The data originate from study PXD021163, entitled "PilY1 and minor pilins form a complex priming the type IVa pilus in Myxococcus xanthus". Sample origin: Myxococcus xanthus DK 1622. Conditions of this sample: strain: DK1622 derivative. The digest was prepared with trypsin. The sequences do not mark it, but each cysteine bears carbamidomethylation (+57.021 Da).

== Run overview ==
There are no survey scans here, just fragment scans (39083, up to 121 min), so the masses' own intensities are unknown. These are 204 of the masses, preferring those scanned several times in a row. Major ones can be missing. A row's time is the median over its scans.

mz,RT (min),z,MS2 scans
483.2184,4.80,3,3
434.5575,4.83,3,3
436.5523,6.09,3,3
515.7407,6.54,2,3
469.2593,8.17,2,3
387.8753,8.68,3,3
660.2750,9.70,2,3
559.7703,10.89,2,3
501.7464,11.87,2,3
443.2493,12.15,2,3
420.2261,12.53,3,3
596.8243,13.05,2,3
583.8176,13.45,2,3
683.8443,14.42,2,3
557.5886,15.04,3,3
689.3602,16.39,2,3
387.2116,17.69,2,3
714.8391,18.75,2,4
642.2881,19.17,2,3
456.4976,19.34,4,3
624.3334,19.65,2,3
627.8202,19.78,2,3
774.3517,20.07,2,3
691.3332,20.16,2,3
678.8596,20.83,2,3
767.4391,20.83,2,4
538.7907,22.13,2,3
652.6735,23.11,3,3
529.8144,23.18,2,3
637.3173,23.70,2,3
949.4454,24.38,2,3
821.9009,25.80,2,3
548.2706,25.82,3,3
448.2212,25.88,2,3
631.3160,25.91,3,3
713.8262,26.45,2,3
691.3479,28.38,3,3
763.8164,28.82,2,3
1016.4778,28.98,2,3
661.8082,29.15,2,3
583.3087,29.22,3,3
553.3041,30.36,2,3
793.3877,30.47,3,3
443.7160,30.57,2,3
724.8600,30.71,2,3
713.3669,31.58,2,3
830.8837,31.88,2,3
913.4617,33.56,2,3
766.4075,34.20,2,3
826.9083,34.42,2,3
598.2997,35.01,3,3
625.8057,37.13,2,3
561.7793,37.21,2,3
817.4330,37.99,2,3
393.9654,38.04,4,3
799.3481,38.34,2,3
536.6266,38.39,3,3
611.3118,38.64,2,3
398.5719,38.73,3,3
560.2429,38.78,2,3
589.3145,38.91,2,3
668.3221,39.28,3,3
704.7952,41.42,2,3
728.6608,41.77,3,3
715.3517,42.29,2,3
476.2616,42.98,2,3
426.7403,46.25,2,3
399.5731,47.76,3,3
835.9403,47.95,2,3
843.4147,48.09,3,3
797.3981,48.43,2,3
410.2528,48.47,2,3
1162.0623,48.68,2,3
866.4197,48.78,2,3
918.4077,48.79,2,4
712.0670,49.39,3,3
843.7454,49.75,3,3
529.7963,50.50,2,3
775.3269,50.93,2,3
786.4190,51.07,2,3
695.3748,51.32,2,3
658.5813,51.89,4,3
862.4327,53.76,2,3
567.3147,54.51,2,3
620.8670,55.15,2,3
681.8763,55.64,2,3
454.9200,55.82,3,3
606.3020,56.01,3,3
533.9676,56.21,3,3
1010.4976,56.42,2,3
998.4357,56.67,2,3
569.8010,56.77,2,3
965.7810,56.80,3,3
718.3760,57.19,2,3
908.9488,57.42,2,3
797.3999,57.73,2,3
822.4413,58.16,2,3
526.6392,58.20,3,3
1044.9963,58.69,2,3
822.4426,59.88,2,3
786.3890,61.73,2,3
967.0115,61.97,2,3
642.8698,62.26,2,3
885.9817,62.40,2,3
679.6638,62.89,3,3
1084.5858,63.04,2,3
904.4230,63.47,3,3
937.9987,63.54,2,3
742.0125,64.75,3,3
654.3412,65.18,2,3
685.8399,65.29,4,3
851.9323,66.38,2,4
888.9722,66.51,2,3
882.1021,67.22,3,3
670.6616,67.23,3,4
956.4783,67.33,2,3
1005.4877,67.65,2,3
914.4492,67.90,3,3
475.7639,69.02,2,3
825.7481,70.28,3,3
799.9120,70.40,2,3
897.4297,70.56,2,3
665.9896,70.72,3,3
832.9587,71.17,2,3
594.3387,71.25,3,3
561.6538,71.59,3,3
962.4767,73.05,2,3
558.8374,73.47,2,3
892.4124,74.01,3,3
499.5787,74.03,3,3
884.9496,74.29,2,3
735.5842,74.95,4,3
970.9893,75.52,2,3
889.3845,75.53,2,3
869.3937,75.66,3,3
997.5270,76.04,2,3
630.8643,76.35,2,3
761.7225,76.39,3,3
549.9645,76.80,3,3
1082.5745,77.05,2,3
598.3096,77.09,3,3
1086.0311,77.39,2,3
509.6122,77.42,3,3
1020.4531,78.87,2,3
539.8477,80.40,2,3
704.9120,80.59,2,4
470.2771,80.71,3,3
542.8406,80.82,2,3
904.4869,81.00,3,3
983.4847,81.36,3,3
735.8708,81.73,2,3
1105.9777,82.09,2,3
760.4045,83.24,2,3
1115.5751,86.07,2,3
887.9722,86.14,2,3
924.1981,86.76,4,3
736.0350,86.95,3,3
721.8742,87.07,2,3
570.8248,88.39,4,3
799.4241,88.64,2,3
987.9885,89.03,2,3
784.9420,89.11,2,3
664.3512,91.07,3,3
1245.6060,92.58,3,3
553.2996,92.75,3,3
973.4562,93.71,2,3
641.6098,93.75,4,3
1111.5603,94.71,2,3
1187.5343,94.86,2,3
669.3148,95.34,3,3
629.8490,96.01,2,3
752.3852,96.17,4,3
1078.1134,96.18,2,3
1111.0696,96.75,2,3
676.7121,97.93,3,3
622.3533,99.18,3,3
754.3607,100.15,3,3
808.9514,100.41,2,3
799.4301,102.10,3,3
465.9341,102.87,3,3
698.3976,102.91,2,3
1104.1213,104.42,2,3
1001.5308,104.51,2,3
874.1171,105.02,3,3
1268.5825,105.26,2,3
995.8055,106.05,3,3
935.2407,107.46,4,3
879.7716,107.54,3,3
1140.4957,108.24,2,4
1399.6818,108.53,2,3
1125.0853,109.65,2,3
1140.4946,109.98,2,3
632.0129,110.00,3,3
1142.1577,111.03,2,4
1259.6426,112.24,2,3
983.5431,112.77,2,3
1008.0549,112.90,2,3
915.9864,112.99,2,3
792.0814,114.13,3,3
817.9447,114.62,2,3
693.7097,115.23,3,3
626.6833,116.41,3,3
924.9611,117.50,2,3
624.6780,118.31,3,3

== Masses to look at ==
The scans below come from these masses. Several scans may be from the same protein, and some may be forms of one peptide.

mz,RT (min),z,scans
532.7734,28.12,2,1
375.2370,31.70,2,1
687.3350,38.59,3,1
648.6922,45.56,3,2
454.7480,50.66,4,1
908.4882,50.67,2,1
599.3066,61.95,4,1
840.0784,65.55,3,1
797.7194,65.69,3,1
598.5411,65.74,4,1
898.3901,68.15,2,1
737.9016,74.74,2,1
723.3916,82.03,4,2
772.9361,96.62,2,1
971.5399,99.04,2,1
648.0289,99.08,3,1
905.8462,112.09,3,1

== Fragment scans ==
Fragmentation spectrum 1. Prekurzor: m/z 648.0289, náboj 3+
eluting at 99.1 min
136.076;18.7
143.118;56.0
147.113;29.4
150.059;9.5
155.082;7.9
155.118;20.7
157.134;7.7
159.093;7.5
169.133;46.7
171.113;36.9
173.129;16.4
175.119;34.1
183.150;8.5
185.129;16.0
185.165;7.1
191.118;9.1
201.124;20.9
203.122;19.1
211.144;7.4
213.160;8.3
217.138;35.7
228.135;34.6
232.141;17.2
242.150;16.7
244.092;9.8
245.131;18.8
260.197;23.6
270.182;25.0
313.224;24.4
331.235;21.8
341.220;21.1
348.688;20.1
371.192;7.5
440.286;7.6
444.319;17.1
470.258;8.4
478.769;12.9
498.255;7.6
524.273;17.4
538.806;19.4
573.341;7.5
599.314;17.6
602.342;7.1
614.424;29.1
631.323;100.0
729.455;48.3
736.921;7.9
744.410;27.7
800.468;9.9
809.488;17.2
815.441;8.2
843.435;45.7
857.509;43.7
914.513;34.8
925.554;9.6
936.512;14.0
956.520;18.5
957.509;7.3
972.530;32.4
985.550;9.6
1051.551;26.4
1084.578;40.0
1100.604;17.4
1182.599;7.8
Annotated peaks:
147.113,y1
260.197,y2
331.235,y3
444.319,y4
614.424,y6
729.455,y7
857.509,y9
972.530,y10
1100.604,y12
171.113,b2
228.135,b3
341.220,b4
440.286,b5
313.224,y3-18
143.118,a2
244.092,GAD internal
270.182,VGL internal
Leading candidate: AVGLVLTGMGADGADGLLAIK, 99%
Protein: Protein-glutamate methylesterase/protein-glutamine glutaminase 2 (cheB2, Q1D225)

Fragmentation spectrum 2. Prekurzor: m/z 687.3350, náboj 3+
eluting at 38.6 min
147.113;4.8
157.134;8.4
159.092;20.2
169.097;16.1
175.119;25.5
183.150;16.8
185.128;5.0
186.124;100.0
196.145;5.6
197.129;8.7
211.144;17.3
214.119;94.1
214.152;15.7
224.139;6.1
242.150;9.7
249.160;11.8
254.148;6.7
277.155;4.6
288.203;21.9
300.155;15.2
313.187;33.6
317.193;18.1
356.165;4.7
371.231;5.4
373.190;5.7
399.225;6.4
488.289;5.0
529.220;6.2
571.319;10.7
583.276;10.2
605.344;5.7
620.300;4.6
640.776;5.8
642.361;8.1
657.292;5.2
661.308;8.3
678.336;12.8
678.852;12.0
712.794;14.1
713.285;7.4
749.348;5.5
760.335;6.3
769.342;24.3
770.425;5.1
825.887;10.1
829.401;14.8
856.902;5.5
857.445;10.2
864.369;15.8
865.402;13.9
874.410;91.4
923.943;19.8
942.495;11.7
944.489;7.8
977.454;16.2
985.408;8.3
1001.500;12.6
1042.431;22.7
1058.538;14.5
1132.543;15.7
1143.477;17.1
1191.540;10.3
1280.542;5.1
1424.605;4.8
Annotated peaks:
175.119,y1
657.292,y5
985.408,y8
1042.431,y9
1143.477,y10
1280.542,y11
640.776,y11^2+
1424.605,y13
712.794,y13^2+
769.342,y14^2+
825.887,y15^2+
874.410,y16^2+
583.276,y16^3+
923.943,y17^2+
214.119,b2
313.187,b3
760.335,y14-18^2+
865.402,y16-18^2+
186.124,a2
183.150,PL-28 internal
197.129,VP internal
211.144,PL internal
371.231,LLGS internal
605.344,PLLGSH internal
Leading candidate: NVVPLLGSHTGPCAQGCHR, 99%
Protein: S-methyl-5'-thioadenosine phosphorylase (mtaP, Q1CYL3)

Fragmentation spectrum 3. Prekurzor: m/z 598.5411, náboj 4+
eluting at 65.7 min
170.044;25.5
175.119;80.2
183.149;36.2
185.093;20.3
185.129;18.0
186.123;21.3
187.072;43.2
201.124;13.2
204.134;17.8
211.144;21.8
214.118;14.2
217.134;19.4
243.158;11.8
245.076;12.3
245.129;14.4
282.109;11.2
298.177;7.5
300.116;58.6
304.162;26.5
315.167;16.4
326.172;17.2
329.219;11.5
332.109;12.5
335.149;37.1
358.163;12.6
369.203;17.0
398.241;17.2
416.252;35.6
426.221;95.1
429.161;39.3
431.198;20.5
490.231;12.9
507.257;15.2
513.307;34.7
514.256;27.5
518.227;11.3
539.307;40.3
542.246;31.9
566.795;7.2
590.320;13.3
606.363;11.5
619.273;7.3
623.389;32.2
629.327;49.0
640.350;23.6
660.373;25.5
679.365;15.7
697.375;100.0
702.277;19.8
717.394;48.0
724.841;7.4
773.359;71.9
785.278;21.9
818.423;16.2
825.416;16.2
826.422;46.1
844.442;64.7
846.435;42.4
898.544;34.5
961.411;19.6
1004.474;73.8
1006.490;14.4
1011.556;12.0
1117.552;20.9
Annotated peaks:
175.119,y1
369.203,y3
426.221,y4
539.307,y5
640.350,y6
697.375,y7
844.442,y8
1004.474,y9
1117.552,y10
724.841,y13^2+
773.359,y14^2+
329.219,b3
416.252,b4
513.307,b5
660.373,b6
717.394,b7
846.435,b8
679.365,y7-18
826.422,y8-18
211.144,b2-17
398.241,b4-18
507.257,b10-17^2+
185.093,SP internal
187.072,GE internal
201.124,VT internal
217.134,PF-28 internal
245.076,DE internal
245.129,PF internal
332.109,SDE internal
358.163,DEL internal
429.161,EPSD internal
542.246,PSDEL internal
702.277,PSDELC internal
Leading candidate: KVTSPFGEPSDELCFGTLGGHR, 99%
Protein: S-methyl-5'-thioadenosine phosphorylase (mtaP, Q1CYL3)

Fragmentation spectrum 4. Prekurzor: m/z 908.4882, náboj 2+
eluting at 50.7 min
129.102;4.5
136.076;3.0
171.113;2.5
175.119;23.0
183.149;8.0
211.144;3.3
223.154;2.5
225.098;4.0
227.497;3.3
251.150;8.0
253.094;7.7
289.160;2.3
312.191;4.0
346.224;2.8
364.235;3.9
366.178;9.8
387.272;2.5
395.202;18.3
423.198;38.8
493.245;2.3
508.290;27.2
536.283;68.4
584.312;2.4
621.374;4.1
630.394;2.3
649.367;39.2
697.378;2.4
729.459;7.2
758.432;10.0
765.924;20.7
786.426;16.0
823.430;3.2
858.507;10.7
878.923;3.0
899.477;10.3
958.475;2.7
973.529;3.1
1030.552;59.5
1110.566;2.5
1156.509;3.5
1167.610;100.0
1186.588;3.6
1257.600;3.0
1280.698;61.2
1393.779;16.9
Annotated peaks:
175.119,y1
387.272,y3
630.394,y6
729.459,y7
858.507,y8
973.529,y9
1030.552,y10
1167.610,y11
584.312,y11^2+
1280.698,y12
1393.779,y13
765.924,y14^2+
823.430,y15^2+
171.113,b2
423.198,b4
536.283,b5
649.367,b6
786.426,b7
958.475,b9
1186.588,b11
395.202,a4
508.290,a5
621.374,a6
758.432,a7
899.477,parent-18^2+
223.154,HL-28 internal
225.098,DH-28 internal
251.150,HL internal
253.094,DH internal
364.235,HLI internal
366.178,DHL internal
Leading candidate: AVDHLIHGDEVAATLVR, 99%
Protein: Protein-glutamate methylesterase/protein-glutamine glutaminase 2 (cheB2, Q1D225)

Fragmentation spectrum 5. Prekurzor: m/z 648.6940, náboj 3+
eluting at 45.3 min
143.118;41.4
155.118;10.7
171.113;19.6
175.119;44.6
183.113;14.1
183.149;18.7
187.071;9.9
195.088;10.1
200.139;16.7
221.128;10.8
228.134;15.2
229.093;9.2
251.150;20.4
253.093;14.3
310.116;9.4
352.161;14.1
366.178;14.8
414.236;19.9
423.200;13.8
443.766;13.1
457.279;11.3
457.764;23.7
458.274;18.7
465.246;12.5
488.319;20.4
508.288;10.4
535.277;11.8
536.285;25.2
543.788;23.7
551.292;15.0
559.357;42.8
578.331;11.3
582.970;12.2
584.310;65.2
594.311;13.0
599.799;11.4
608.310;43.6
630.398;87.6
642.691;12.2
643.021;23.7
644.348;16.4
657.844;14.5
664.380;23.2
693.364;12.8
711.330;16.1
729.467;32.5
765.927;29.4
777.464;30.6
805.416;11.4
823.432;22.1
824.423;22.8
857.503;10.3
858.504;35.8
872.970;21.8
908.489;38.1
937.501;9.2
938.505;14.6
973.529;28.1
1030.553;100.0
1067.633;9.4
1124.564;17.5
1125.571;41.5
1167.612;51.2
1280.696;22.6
Compared with scan 4, the neutral mass is about 128.10 Da heavier. The peaks in common include scan 4's y8, y9, y10, y11, y11^2+, y12, y14^2+ and y15^2+. Moved by the same mass: scan 4's b4 to 551.292 (b5 here), b5 to 664.380 (b6 here), b6 to 777.464 (b7 here).
Annotated peaks:
175.119,y1
488.319,y4
559.357,y5
630.398,y6
729.467,y7
858.504,y8
973.529,y9
1030.553,y10
1167.612,y11
584.310,y11^2+
1280.696,y12
765.927,y14^2+
823.432,y15^2+
872.970,y16^2+
908.489,y17^2+
200.139,b2
414.236,b4
551.292,b5
664.380,b6
777.464,b7
457.764,b8^2+
543.788,b10^2+
608.310,b11^2+
657.844,b12^2+
693.364,b13^2+
183.113,b2-17
535.277,b10-17^2+
599.799,b11-17^2+
642.691,parent-18^3+
643.021,parent-17^3+
143.118,AV-28 internal
171.113,AV internal
195.088,HG internal
251.150,HL internal
253.093,DH internal
310.116,HGD internal
352.161,VDH internal
366.178,DHL internal
423.200,AVDH internal
465.246,VDHL internal
Leading candidate: KAVDHLIHGDEVAATLVR, 99%
Protein: Protein-glutamate methylesterase/protein-glutamine glutaminase 2 (cheB2, Q1D225)

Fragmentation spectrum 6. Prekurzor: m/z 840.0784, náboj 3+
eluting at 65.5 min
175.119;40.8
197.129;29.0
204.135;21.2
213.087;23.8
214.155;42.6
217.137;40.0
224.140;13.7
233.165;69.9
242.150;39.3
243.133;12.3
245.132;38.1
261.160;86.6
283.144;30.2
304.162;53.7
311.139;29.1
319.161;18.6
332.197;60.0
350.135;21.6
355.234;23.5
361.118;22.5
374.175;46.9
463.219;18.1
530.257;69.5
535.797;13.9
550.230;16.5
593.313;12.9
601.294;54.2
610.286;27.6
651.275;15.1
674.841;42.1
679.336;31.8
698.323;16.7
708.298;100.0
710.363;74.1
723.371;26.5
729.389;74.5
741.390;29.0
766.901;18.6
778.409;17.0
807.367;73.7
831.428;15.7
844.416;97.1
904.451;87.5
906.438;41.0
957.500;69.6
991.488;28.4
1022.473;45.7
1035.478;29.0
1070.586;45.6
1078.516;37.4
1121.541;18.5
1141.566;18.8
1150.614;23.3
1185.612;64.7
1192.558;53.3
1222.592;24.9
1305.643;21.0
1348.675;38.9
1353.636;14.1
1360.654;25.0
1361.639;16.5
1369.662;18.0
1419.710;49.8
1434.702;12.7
Annotated peaks:
204.135,y2
319.161,y3
550.230,y5
651.275,y6
708.298,y7
807.367,y8
906.438,y9
1035.478,y10
1360.654,y13
242.150,b2
355.234,b3
224.140,b2-18
698.323,b6-17
1141.566,b10-17
1353.636,b12-17
214.155,a2
361.118,CEA internal
Leading candidate: QLICEALSKDPDIEVVGTCADGK, 99%
Protein: Protein-glutamate methylesterase/protein-glutamine glutaminase 2 (cheB2, Q1D225)

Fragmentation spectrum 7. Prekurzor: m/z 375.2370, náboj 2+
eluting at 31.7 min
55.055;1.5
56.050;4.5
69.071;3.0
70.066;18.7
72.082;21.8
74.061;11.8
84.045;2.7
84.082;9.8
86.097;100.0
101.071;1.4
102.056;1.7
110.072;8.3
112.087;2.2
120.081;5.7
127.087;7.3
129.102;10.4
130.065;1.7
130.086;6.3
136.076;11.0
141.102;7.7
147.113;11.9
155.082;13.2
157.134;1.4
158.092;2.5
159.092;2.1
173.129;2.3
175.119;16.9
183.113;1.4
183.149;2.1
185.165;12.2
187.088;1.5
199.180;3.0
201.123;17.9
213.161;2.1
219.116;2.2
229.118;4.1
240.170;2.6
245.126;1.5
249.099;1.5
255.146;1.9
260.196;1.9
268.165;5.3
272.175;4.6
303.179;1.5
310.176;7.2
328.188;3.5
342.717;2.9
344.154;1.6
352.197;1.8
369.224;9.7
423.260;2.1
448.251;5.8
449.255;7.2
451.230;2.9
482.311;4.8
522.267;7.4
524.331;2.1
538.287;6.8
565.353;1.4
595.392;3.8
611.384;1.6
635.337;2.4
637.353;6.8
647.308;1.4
Annotated peaks:
175.119,y1
272.175,y2
369.224,y3
482.311,y4
595.392,y5
155.082,b2
268.165,b3
158.092,y1-17
255.146,y2-17
352.197,y3-17
127.087,a2
240.170,a3
70.066,immonium P
86.097,immonium L/I
112.087,immonium R-17
Leading candidate: GPLLPPR, 99%
Protein: Protein-glutamate methylesterase/protein-glutamine glutaminase 2 (cheB2, Q1D225)

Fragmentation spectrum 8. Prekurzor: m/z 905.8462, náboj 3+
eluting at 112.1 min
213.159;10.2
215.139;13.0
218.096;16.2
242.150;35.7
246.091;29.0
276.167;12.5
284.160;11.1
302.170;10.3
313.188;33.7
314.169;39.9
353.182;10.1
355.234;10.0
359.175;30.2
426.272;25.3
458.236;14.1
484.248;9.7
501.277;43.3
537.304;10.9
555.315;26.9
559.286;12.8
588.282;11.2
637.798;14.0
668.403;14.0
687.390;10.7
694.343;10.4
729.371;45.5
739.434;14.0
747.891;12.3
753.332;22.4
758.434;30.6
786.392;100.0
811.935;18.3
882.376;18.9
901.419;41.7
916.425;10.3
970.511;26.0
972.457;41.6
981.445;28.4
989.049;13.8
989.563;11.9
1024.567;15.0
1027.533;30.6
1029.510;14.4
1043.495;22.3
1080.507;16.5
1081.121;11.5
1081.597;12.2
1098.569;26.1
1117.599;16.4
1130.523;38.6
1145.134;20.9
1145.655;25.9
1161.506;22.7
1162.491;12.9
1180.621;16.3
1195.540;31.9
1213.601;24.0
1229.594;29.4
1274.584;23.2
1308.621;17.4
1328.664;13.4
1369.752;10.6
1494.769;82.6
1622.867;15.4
Annotated peaks:
687.390,y5
758.434,y6
970.511,y8
1027.533,y9
1098.569,y10
1213.601,y11
1494.769,y14
747.891,y14^2+
1622.867,y15
811.935,y15^2+
989.049,y18^2+
1024.567,y19^2+
1081.121,y20^2+
1145.134,y22^2+
314.169,b3
555.315,b6
668.403,b7
739.434,b8
537.304,b6-18
242.150,LGA internal
313.188,ALQ internal
355.234,LQI internal
426.272,LALQ internal
Leading candidate: ALELGALALQIKPAIDAGPDAWNLVR, 99%
Protein: Protein-glutamate methylesterase/protein-glutamine glutaminase 2 (cheB2, Q1D225)

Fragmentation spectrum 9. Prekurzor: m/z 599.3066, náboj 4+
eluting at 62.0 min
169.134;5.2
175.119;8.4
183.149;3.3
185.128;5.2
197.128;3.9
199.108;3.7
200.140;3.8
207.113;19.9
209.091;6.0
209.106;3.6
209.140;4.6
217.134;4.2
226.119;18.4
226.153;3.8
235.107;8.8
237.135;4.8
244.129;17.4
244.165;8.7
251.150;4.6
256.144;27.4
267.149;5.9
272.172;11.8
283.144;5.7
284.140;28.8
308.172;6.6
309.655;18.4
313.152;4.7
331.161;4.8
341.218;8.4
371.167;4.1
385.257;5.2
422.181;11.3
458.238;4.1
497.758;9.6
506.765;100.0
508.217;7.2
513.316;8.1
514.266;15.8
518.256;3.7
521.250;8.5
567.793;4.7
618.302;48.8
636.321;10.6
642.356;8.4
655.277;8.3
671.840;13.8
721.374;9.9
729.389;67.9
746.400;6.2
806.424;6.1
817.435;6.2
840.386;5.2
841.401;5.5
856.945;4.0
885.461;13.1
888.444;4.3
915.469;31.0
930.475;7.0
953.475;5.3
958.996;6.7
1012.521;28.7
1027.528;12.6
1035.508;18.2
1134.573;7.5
Annotated peaks:
175.119,y1
422.181,y3
521.250,y4
618.302,y5
309.655,y5^2+
746.400,y6
817.435,y7
1035.508,y9
518.256,y9^2+
1134.573,y10
567.793,y10^2+
636.321,y11^2+
671.840,y12^2+
721.374,y13^2+
806.424,y15^2+
856.945,y16^2+
885.461,y17^2+
958.996,y18^2+
244.129,b2
331.161,b3
313.152,b5^2+
840.386,b8
953.475,b9
226.119,b2-18
308.172,VAH internal
341.218,GLVA internal
Leading candidate: DKSFFGTGLVAHVSMAKPVCSR, 99%
Protein: S-methyl-5'-thioadenosine phosphorylase (mtaP, Q1CYL3)

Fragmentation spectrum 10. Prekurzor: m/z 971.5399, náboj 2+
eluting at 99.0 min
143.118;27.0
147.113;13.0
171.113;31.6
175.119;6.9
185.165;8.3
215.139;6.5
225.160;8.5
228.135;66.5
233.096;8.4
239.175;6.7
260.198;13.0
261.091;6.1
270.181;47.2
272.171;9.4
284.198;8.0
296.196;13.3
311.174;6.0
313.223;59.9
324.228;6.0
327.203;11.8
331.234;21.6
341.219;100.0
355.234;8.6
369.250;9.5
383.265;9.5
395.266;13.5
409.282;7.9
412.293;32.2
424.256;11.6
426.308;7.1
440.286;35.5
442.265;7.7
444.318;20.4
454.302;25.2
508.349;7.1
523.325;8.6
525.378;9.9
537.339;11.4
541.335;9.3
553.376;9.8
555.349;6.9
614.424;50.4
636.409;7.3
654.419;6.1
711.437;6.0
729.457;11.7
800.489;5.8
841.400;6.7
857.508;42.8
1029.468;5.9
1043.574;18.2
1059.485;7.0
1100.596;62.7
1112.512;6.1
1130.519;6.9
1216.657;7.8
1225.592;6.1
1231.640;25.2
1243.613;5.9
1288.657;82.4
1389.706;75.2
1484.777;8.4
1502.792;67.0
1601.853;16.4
Same neutral mass as scan 1, in a different charge state and at about the same time. Recurring here: that scan's y1, y2, y3, y4, y6, y7, y9 and y12.
Annotated peaks:
147.113,y1
260.198,y2
331.234,y3
444.318,y4
614.424,y6
729.457,y7
800.489,y8
857.508,y9
1043.574,y11
1100.596,y12
1231.640,y13
1288.657,y14
1389.706,y15
1502.792,y16
1601.853,y17
171.113,b2
228.135,b3
341.219,b4
440.286,b5
553.376,b6
654.419,b7
711.437,b8
313.223,y3-18
426.308,y4-18
1484.777,y16-18
636.409,b7-18
143.118,a2
412.293,a5
525.378,a6
215.139,LT internal
270.181,VGL internal
284.198,GLL internal
355.234,GLLA internal
369.250,VGLV internal
383.265,GLVL internal
Leading candidate: AVGLVLTGMGADGADGLLAIK, 99%
Protein: Protein-glutamate methylesterase/protein-glutamine glutaminase 2 (cheB2, Q1D225)

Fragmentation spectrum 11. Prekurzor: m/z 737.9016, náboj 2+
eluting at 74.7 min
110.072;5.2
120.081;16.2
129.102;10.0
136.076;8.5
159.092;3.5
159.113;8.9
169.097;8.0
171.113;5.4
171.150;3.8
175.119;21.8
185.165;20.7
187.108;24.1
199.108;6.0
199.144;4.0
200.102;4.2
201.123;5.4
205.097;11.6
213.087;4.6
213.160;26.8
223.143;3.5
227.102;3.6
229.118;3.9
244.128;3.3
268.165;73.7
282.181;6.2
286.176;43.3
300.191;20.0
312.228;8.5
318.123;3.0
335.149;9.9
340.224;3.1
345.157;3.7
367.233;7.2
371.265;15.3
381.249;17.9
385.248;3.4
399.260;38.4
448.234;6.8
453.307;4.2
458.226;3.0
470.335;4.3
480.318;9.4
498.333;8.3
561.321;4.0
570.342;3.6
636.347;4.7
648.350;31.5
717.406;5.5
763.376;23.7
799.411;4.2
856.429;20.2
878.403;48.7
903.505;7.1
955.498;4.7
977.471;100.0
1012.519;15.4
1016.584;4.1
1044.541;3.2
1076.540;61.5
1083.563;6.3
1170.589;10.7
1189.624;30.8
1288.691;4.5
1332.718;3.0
Annotated peaks:
175.119,y1
335.149,y2
448.234,y3
561.321,y4
648.350,y5
763.376,y6
878.403,y7
977.471,y8
1076.540,y9
1189.624,y10
1288.691,y11
187.108,b2
286.176,b3
399.260,b4
498.333,b5
318.123,y2-17
169.097,b2-18
268.165,b3-18
381.249,b4-18
480.318,b5-18
159.113,a2
371.265,a4
470.335,a5
171.150,VV-28 internal
185.165,VL-28 internal
199.144,VV internal
201.123,SL internal
213.160,VL internal
282.181,SVL-18 internal
300.191,SVL internal
312.228,VLV internal
Leading candidate: VSVLVVDDSLICR, 99%
Protein: Protein-glutamate methylesterase/protein-glutamine glutaminase 2 (cheB2, Q1D225)

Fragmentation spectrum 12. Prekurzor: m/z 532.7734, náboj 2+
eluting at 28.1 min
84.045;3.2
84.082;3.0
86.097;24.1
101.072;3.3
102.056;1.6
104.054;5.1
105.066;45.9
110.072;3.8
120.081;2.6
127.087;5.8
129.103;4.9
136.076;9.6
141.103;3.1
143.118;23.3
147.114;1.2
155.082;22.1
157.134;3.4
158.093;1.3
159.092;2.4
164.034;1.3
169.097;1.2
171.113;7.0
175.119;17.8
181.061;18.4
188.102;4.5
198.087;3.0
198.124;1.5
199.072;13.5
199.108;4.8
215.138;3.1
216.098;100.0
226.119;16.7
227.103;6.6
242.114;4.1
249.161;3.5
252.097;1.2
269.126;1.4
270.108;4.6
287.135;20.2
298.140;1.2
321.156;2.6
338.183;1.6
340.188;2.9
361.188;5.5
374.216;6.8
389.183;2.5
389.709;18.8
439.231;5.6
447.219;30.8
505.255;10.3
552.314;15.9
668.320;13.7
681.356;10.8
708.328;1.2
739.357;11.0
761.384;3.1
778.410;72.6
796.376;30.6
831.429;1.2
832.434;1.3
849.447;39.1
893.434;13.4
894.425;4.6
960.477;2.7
Annotated peaks:
175.119,y1
338.183,y2
439.231,y3
552.314,y4
681.356,y5
778.410,y6
389.709,y6^2+
849.447,y7
216.098,b2
287.135,b3
158.093,y1-17
321.156,y2-17
761.384,y6-17
831.429,y7-18
960.477,y8-17
198.087,b2-18
199.072,b2-17
269.126,b3-18
270.108,b3-17
188.102,a2
141.103,AP-28 internal
169.097,AP internal
199.108,PE-28 internal
215.138,LT internal
227.103,PE internal
298.140,APE internal
340.188,PEL internal
84.045,immonium E-18
86.097,immonium L/I
101.072,immonium Q
102.056,immonium E
136.076,immonium Y
832.434,y7-18 isotope
Leading candidate: SQAPELTYR, 99%
Protein: Protein-glutamate methylesterase/protein-glutamine glutaminase 2 (cheB2, Q1D225)
Probable second peptide in the scan: AVPGAYMAQR, charge 2, m/z 532.27; its peaks: b2 171.113, y3 374.216, y4 505.255, y5 668.320, y6 739.357, y7 796.376, y8 893.434

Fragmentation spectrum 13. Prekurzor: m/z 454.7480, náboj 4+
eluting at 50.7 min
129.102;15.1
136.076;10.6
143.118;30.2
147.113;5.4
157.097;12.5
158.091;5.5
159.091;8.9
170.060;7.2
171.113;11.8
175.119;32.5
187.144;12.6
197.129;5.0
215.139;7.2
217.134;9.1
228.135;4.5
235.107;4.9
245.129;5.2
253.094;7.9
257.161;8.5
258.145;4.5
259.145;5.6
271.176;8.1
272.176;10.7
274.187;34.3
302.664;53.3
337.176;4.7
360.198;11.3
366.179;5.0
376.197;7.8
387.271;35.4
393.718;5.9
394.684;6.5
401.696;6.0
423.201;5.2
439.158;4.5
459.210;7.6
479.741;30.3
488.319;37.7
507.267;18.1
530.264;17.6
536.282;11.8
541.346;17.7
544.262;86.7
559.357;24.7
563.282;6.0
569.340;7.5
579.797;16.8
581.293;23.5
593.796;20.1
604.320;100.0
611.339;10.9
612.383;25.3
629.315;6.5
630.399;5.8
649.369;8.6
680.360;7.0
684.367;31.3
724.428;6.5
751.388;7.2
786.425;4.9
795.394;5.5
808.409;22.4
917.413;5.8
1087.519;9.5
The same neutral mass as scan 4, at another charge and at about the same time. Recurring here: that scan's b2, b4, b5, b6, b7, y1, y3 and y6.
Annotated peaks:
175.119,y1
274.187,y2
387.271,y3
488.319,y4
559.357,y5
630.399,y6
171.113,b2
423.201,b4
536.282,b5
649.369,b6
786.425,b7
393.718,b7^2+
479.741,b9^2+
1087.519,b10
544.262,b10^2+
593.796,b11^2+
629.315,b12^2+
158.091,y1-17
257.161,y2-17
541.346,y5-18
271.176,y5-18^2+
612.383,y6-18
507.267,y10-17^2+
143.118,a2
258.145,a3
187.144,TL-28 internal
197.129,TL-18 internal
215.139,TL internal
253.094,DH internal
366.179,DHL internal
439.158,HGDE internal
Leading candidate: AVDHLIHGDEVAATLVR, 99%
Protein: Protein-glutamate methylesterase/protein-glutamine glutaminase 2 (cheB2, Q1D225)

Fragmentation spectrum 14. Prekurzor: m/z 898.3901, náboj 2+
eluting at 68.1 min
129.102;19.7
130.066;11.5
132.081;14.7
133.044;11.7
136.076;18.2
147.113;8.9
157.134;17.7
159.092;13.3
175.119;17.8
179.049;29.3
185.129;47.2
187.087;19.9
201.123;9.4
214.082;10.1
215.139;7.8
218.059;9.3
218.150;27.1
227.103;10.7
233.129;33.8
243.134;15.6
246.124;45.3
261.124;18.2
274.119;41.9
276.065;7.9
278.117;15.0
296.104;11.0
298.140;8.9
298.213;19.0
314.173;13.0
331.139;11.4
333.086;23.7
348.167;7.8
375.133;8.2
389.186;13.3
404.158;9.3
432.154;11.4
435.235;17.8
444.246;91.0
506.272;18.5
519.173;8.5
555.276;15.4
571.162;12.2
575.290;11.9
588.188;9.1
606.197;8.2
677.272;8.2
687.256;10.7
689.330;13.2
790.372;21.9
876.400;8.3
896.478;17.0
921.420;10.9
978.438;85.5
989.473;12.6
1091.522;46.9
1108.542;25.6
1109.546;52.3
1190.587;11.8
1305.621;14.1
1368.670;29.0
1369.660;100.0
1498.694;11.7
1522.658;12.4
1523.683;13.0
Annotated peaks:
147.113,y1
218.150,y2
444.246,y4
575.290,y5
689.330,y6
790.372,y7
921.420,y8
978.438,y9
1091.522,y10
1190.587,y11
1305.621,y12
1522.658,y14
274.119,b2
331.139,b3
606.197,b5
129.102,y1-18
201.123,y2-17
588.188,b5-18
687.256,b6-18
246.124,a2
298.140,PEA internal
333.086,GCD internal
375.133,CDV internal
404.158,GMTN internal
432.154,GCDV internal
133.044,immonium C(cam)
159.092,immonium W
Leading candidate: SWGCDVIGMTNMPEAK, 90%
Protein: S-methyl-5'-thioadenosine phosphorylase (mtaP, Q1CYL3)

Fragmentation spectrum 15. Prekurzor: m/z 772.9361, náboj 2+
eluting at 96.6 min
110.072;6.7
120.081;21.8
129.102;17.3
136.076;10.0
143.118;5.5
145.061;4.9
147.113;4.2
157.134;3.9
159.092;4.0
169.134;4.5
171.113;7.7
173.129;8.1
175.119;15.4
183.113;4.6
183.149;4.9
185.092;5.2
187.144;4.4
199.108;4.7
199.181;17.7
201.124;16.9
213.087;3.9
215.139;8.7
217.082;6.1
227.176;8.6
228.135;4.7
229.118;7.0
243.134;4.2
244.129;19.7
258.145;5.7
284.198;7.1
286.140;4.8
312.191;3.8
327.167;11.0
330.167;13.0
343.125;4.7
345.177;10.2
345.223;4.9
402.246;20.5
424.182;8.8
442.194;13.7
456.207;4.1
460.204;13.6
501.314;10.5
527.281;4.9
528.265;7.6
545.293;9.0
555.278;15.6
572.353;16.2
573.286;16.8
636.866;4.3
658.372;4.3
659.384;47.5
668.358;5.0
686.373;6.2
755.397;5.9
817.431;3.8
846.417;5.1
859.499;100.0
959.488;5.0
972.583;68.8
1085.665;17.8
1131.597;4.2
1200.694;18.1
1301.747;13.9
Annotated peaks:
175.119,y1
345.223,y3
402.246,y4
501.314,y5
572.353,y6
659.384,y7
859.499,y9
972.583,y10
1085.665,y11
1200.694,y12
1301.747,y13
145.061,b2
244.129,b3
345.177,b4
460.204,b5
573.286,b6
686.373,b7
327.167,b4-18
442.194,b5-18
555.278,b6-18
668.358,b7-18
755.397,b8-18
545.293,a6
658.372,a7
143.118,AV-28 internal
171.113,AV internal
173.129,VT-28 internal
183.113,VT-18 internal
199.181,LL-28 internal
201.124,VT internal
217.082,TD internal
227.176,LL internal
228.135,AVG internal
229.118,DL internal
258.145,GVT internal
330.167,TDL internal
Leading candidate: SGVTDLLSLSAVGGLR, 99%
Protein: S-methyl-5'-thioadenosine phosphorylase (mtaP, Q1CYL3)

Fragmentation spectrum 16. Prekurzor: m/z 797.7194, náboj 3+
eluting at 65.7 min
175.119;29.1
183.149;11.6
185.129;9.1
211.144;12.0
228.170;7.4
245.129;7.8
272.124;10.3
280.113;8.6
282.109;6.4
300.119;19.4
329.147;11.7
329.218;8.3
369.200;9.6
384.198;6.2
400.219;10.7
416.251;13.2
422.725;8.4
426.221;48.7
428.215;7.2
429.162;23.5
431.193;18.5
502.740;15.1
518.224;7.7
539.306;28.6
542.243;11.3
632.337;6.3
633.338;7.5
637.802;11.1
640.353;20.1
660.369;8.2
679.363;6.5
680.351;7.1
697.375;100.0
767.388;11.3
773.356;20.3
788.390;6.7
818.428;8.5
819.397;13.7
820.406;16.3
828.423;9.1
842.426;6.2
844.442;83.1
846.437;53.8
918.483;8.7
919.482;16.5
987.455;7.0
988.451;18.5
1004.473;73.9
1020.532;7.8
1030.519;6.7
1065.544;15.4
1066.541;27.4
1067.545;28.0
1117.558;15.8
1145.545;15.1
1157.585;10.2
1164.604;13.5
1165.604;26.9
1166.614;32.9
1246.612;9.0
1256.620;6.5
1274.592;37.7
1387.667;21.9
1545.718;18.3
The same neutral mass as scan 3, at another charge and at about the same time. The peaks in common include scan 3's y4, y5, y6, y7, y8, y9, y10 and y14^2+.
Annotated peaks:
175.119,y1
369.200,y3
426.221,y4
539.306,y5
640.353,y6
697.375,y7
844.442,y8
422.725,y8^2+
1004.473,y9
502.740,y9^2+
1117.558,y10
1246.612,y11
1545.718,y14
773.356,y14^2+
988.451,y18^2+
228.170,b2
329.218,b3
416.251,b4
660.369,b6
846.437,b8
1030.519,b10
1145.545,b11
1274.592,b12
637.802,b12^2+
1387.667,b13
679.363,y7-18
680.351,y7-17
987.455,y9-17
211.144,b2-17
828.423,b8-18
245.129,PF internal
282.109,PSD-18 internal
300.119,PSD internal
429.162,EPSD internal
431.193,PFGE internal
542.243,PSDEL internal
Leading candidate: KVTSPFGEPSDELCFGTLGGHR, 99%
Protein: S-methyl-5'-thioadenosine phosphorylase (mtaP, Q1CYL3)

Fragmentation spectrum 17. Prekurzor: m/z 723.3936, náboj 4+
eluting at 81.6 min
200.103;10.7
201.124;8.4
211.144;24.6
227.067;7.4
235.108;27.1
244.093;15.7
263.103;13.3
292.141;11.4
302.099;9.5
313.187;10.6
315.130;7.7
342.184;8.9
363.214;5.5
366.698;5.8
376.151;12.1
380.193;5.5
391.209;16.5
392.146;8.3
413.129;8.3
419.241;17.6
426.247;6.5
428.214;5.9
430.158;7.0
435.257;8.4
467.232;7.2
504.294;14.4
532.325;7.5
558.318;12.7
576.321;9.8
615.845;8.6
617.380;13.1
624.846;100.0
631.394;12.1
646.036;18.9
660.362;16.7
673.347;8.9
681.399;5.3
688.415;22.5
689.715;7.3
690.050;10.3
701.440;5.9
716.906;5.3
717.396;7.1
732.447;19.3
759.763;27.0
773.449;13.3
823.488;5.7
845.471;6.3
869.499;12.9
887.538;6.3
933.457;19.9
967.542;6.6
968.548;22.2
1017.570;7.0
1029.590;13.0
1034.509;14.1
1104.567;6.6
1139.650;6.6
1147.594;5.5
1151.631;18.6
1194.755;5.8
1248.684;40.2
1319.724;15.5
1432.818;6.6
Annotated peaks:
419.241,y3
532.325,y4
631.394,y5
732.447,y6
869.499,y7
435.257,y7^2+
1151.631,y10
576.321,y10^2+
1248.684,y11
624.846,y11^2+
1319.724,y12
660.362,y12^2+
1432.818,y13
716.906,y13^2+
773.449,y14^2+
968.548,y18^2+
646.036,y18^3+
689.715,y19^3+
759.763,y21^3+
313.187,b3
428.214,b4
426.247,y7-18^2+
615.845,y11-18^2+
200.103,AQ internal
201.124,TV internal
211.144,PL internal
244.093,QD internal
292.141,PGH internal
302.099,DGE internal
315.130,AQD internal
342.184,PLM internal
380.193,PPGQ internal
391.209,PGHV internal
430.158,QDGE internal
504.294,PGHVL internal
617.380,PGHVLI internal
690.050,y19^3+ isotope
Leading candidate: LAQDGEPLMPGHVLIAPPGQHTVIPFR, 99%
Protein: Protein-glutamate methylesterase/protein-glutamine glutaminase 2 (cheB2, Q1D225)

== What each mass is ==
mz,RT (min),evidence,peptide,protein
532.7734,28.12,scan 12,SQAPELTYR,cheB2
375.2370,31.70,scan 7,GPLLPPR,cheB2
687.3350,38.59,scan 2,NVVPLLGSHTGPCAQGCHR,mtaP
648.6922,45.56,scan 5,KAVDHLIHGDEVAATLVR,cheB2
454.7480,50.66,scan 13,AVDHLIHGDEVAATLVR,cheB2
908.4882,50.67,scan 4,AVDHLIHGDEVAATLVR,cheB2
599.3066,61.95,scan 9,DKSFFGTGLVAHVSMAKPVCSR,mtaP
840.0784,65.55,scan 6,QLICEALSKDPDIEVVGTCADGK,cheB2
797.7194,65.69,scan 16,KVTSPFGEPSDELCFGTLGGHR,mtaP
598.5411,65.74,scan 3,KVTSPFGEPSDELCFGTLGGHR,mtaP
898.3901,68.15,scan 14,SWGCDVIGMTNMPEAK,mtaP
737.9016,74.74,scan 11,VSVLVVDDSLICR,cheB2
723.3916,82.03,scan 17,LAQDGEPLMPGHVLIAPPGQHTVIPFR,cheB2
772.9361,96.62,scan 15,SGVTDLLSLSAVGGLR,mtaP
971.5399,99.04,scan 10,AVGLVLTGMGADGADGLLAIK,cheB2
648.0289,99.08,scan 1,AVGLVLTGMGADGADGLLAIK,cheB2
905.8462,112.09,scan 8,ALELGALALQIKPAIDAGPDAWNLVR,cheB2

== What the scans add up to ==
- Scans 1, 4, 5, 6, 7, 8, 10, 11, 12, 13 and 17: 9 peptides of Protein-glutamate methylesterase/protein-glutamine glutaminase 2 (cheB2, Q1D225). These scans cover residues 5-40, 89-123, 143-149, 218-244, 277-297 and 324-341 of its 352 residues.
- Scans 2, 3, 9, 14, 15 and 16: 5 peptides of S-methyl-5'-thioadenosine phosphorylase (mtaP, Q1CYL3). These scans cover residues 30-51, 81-96, 118-139, 180-195 and 245-263 of its 294 residues.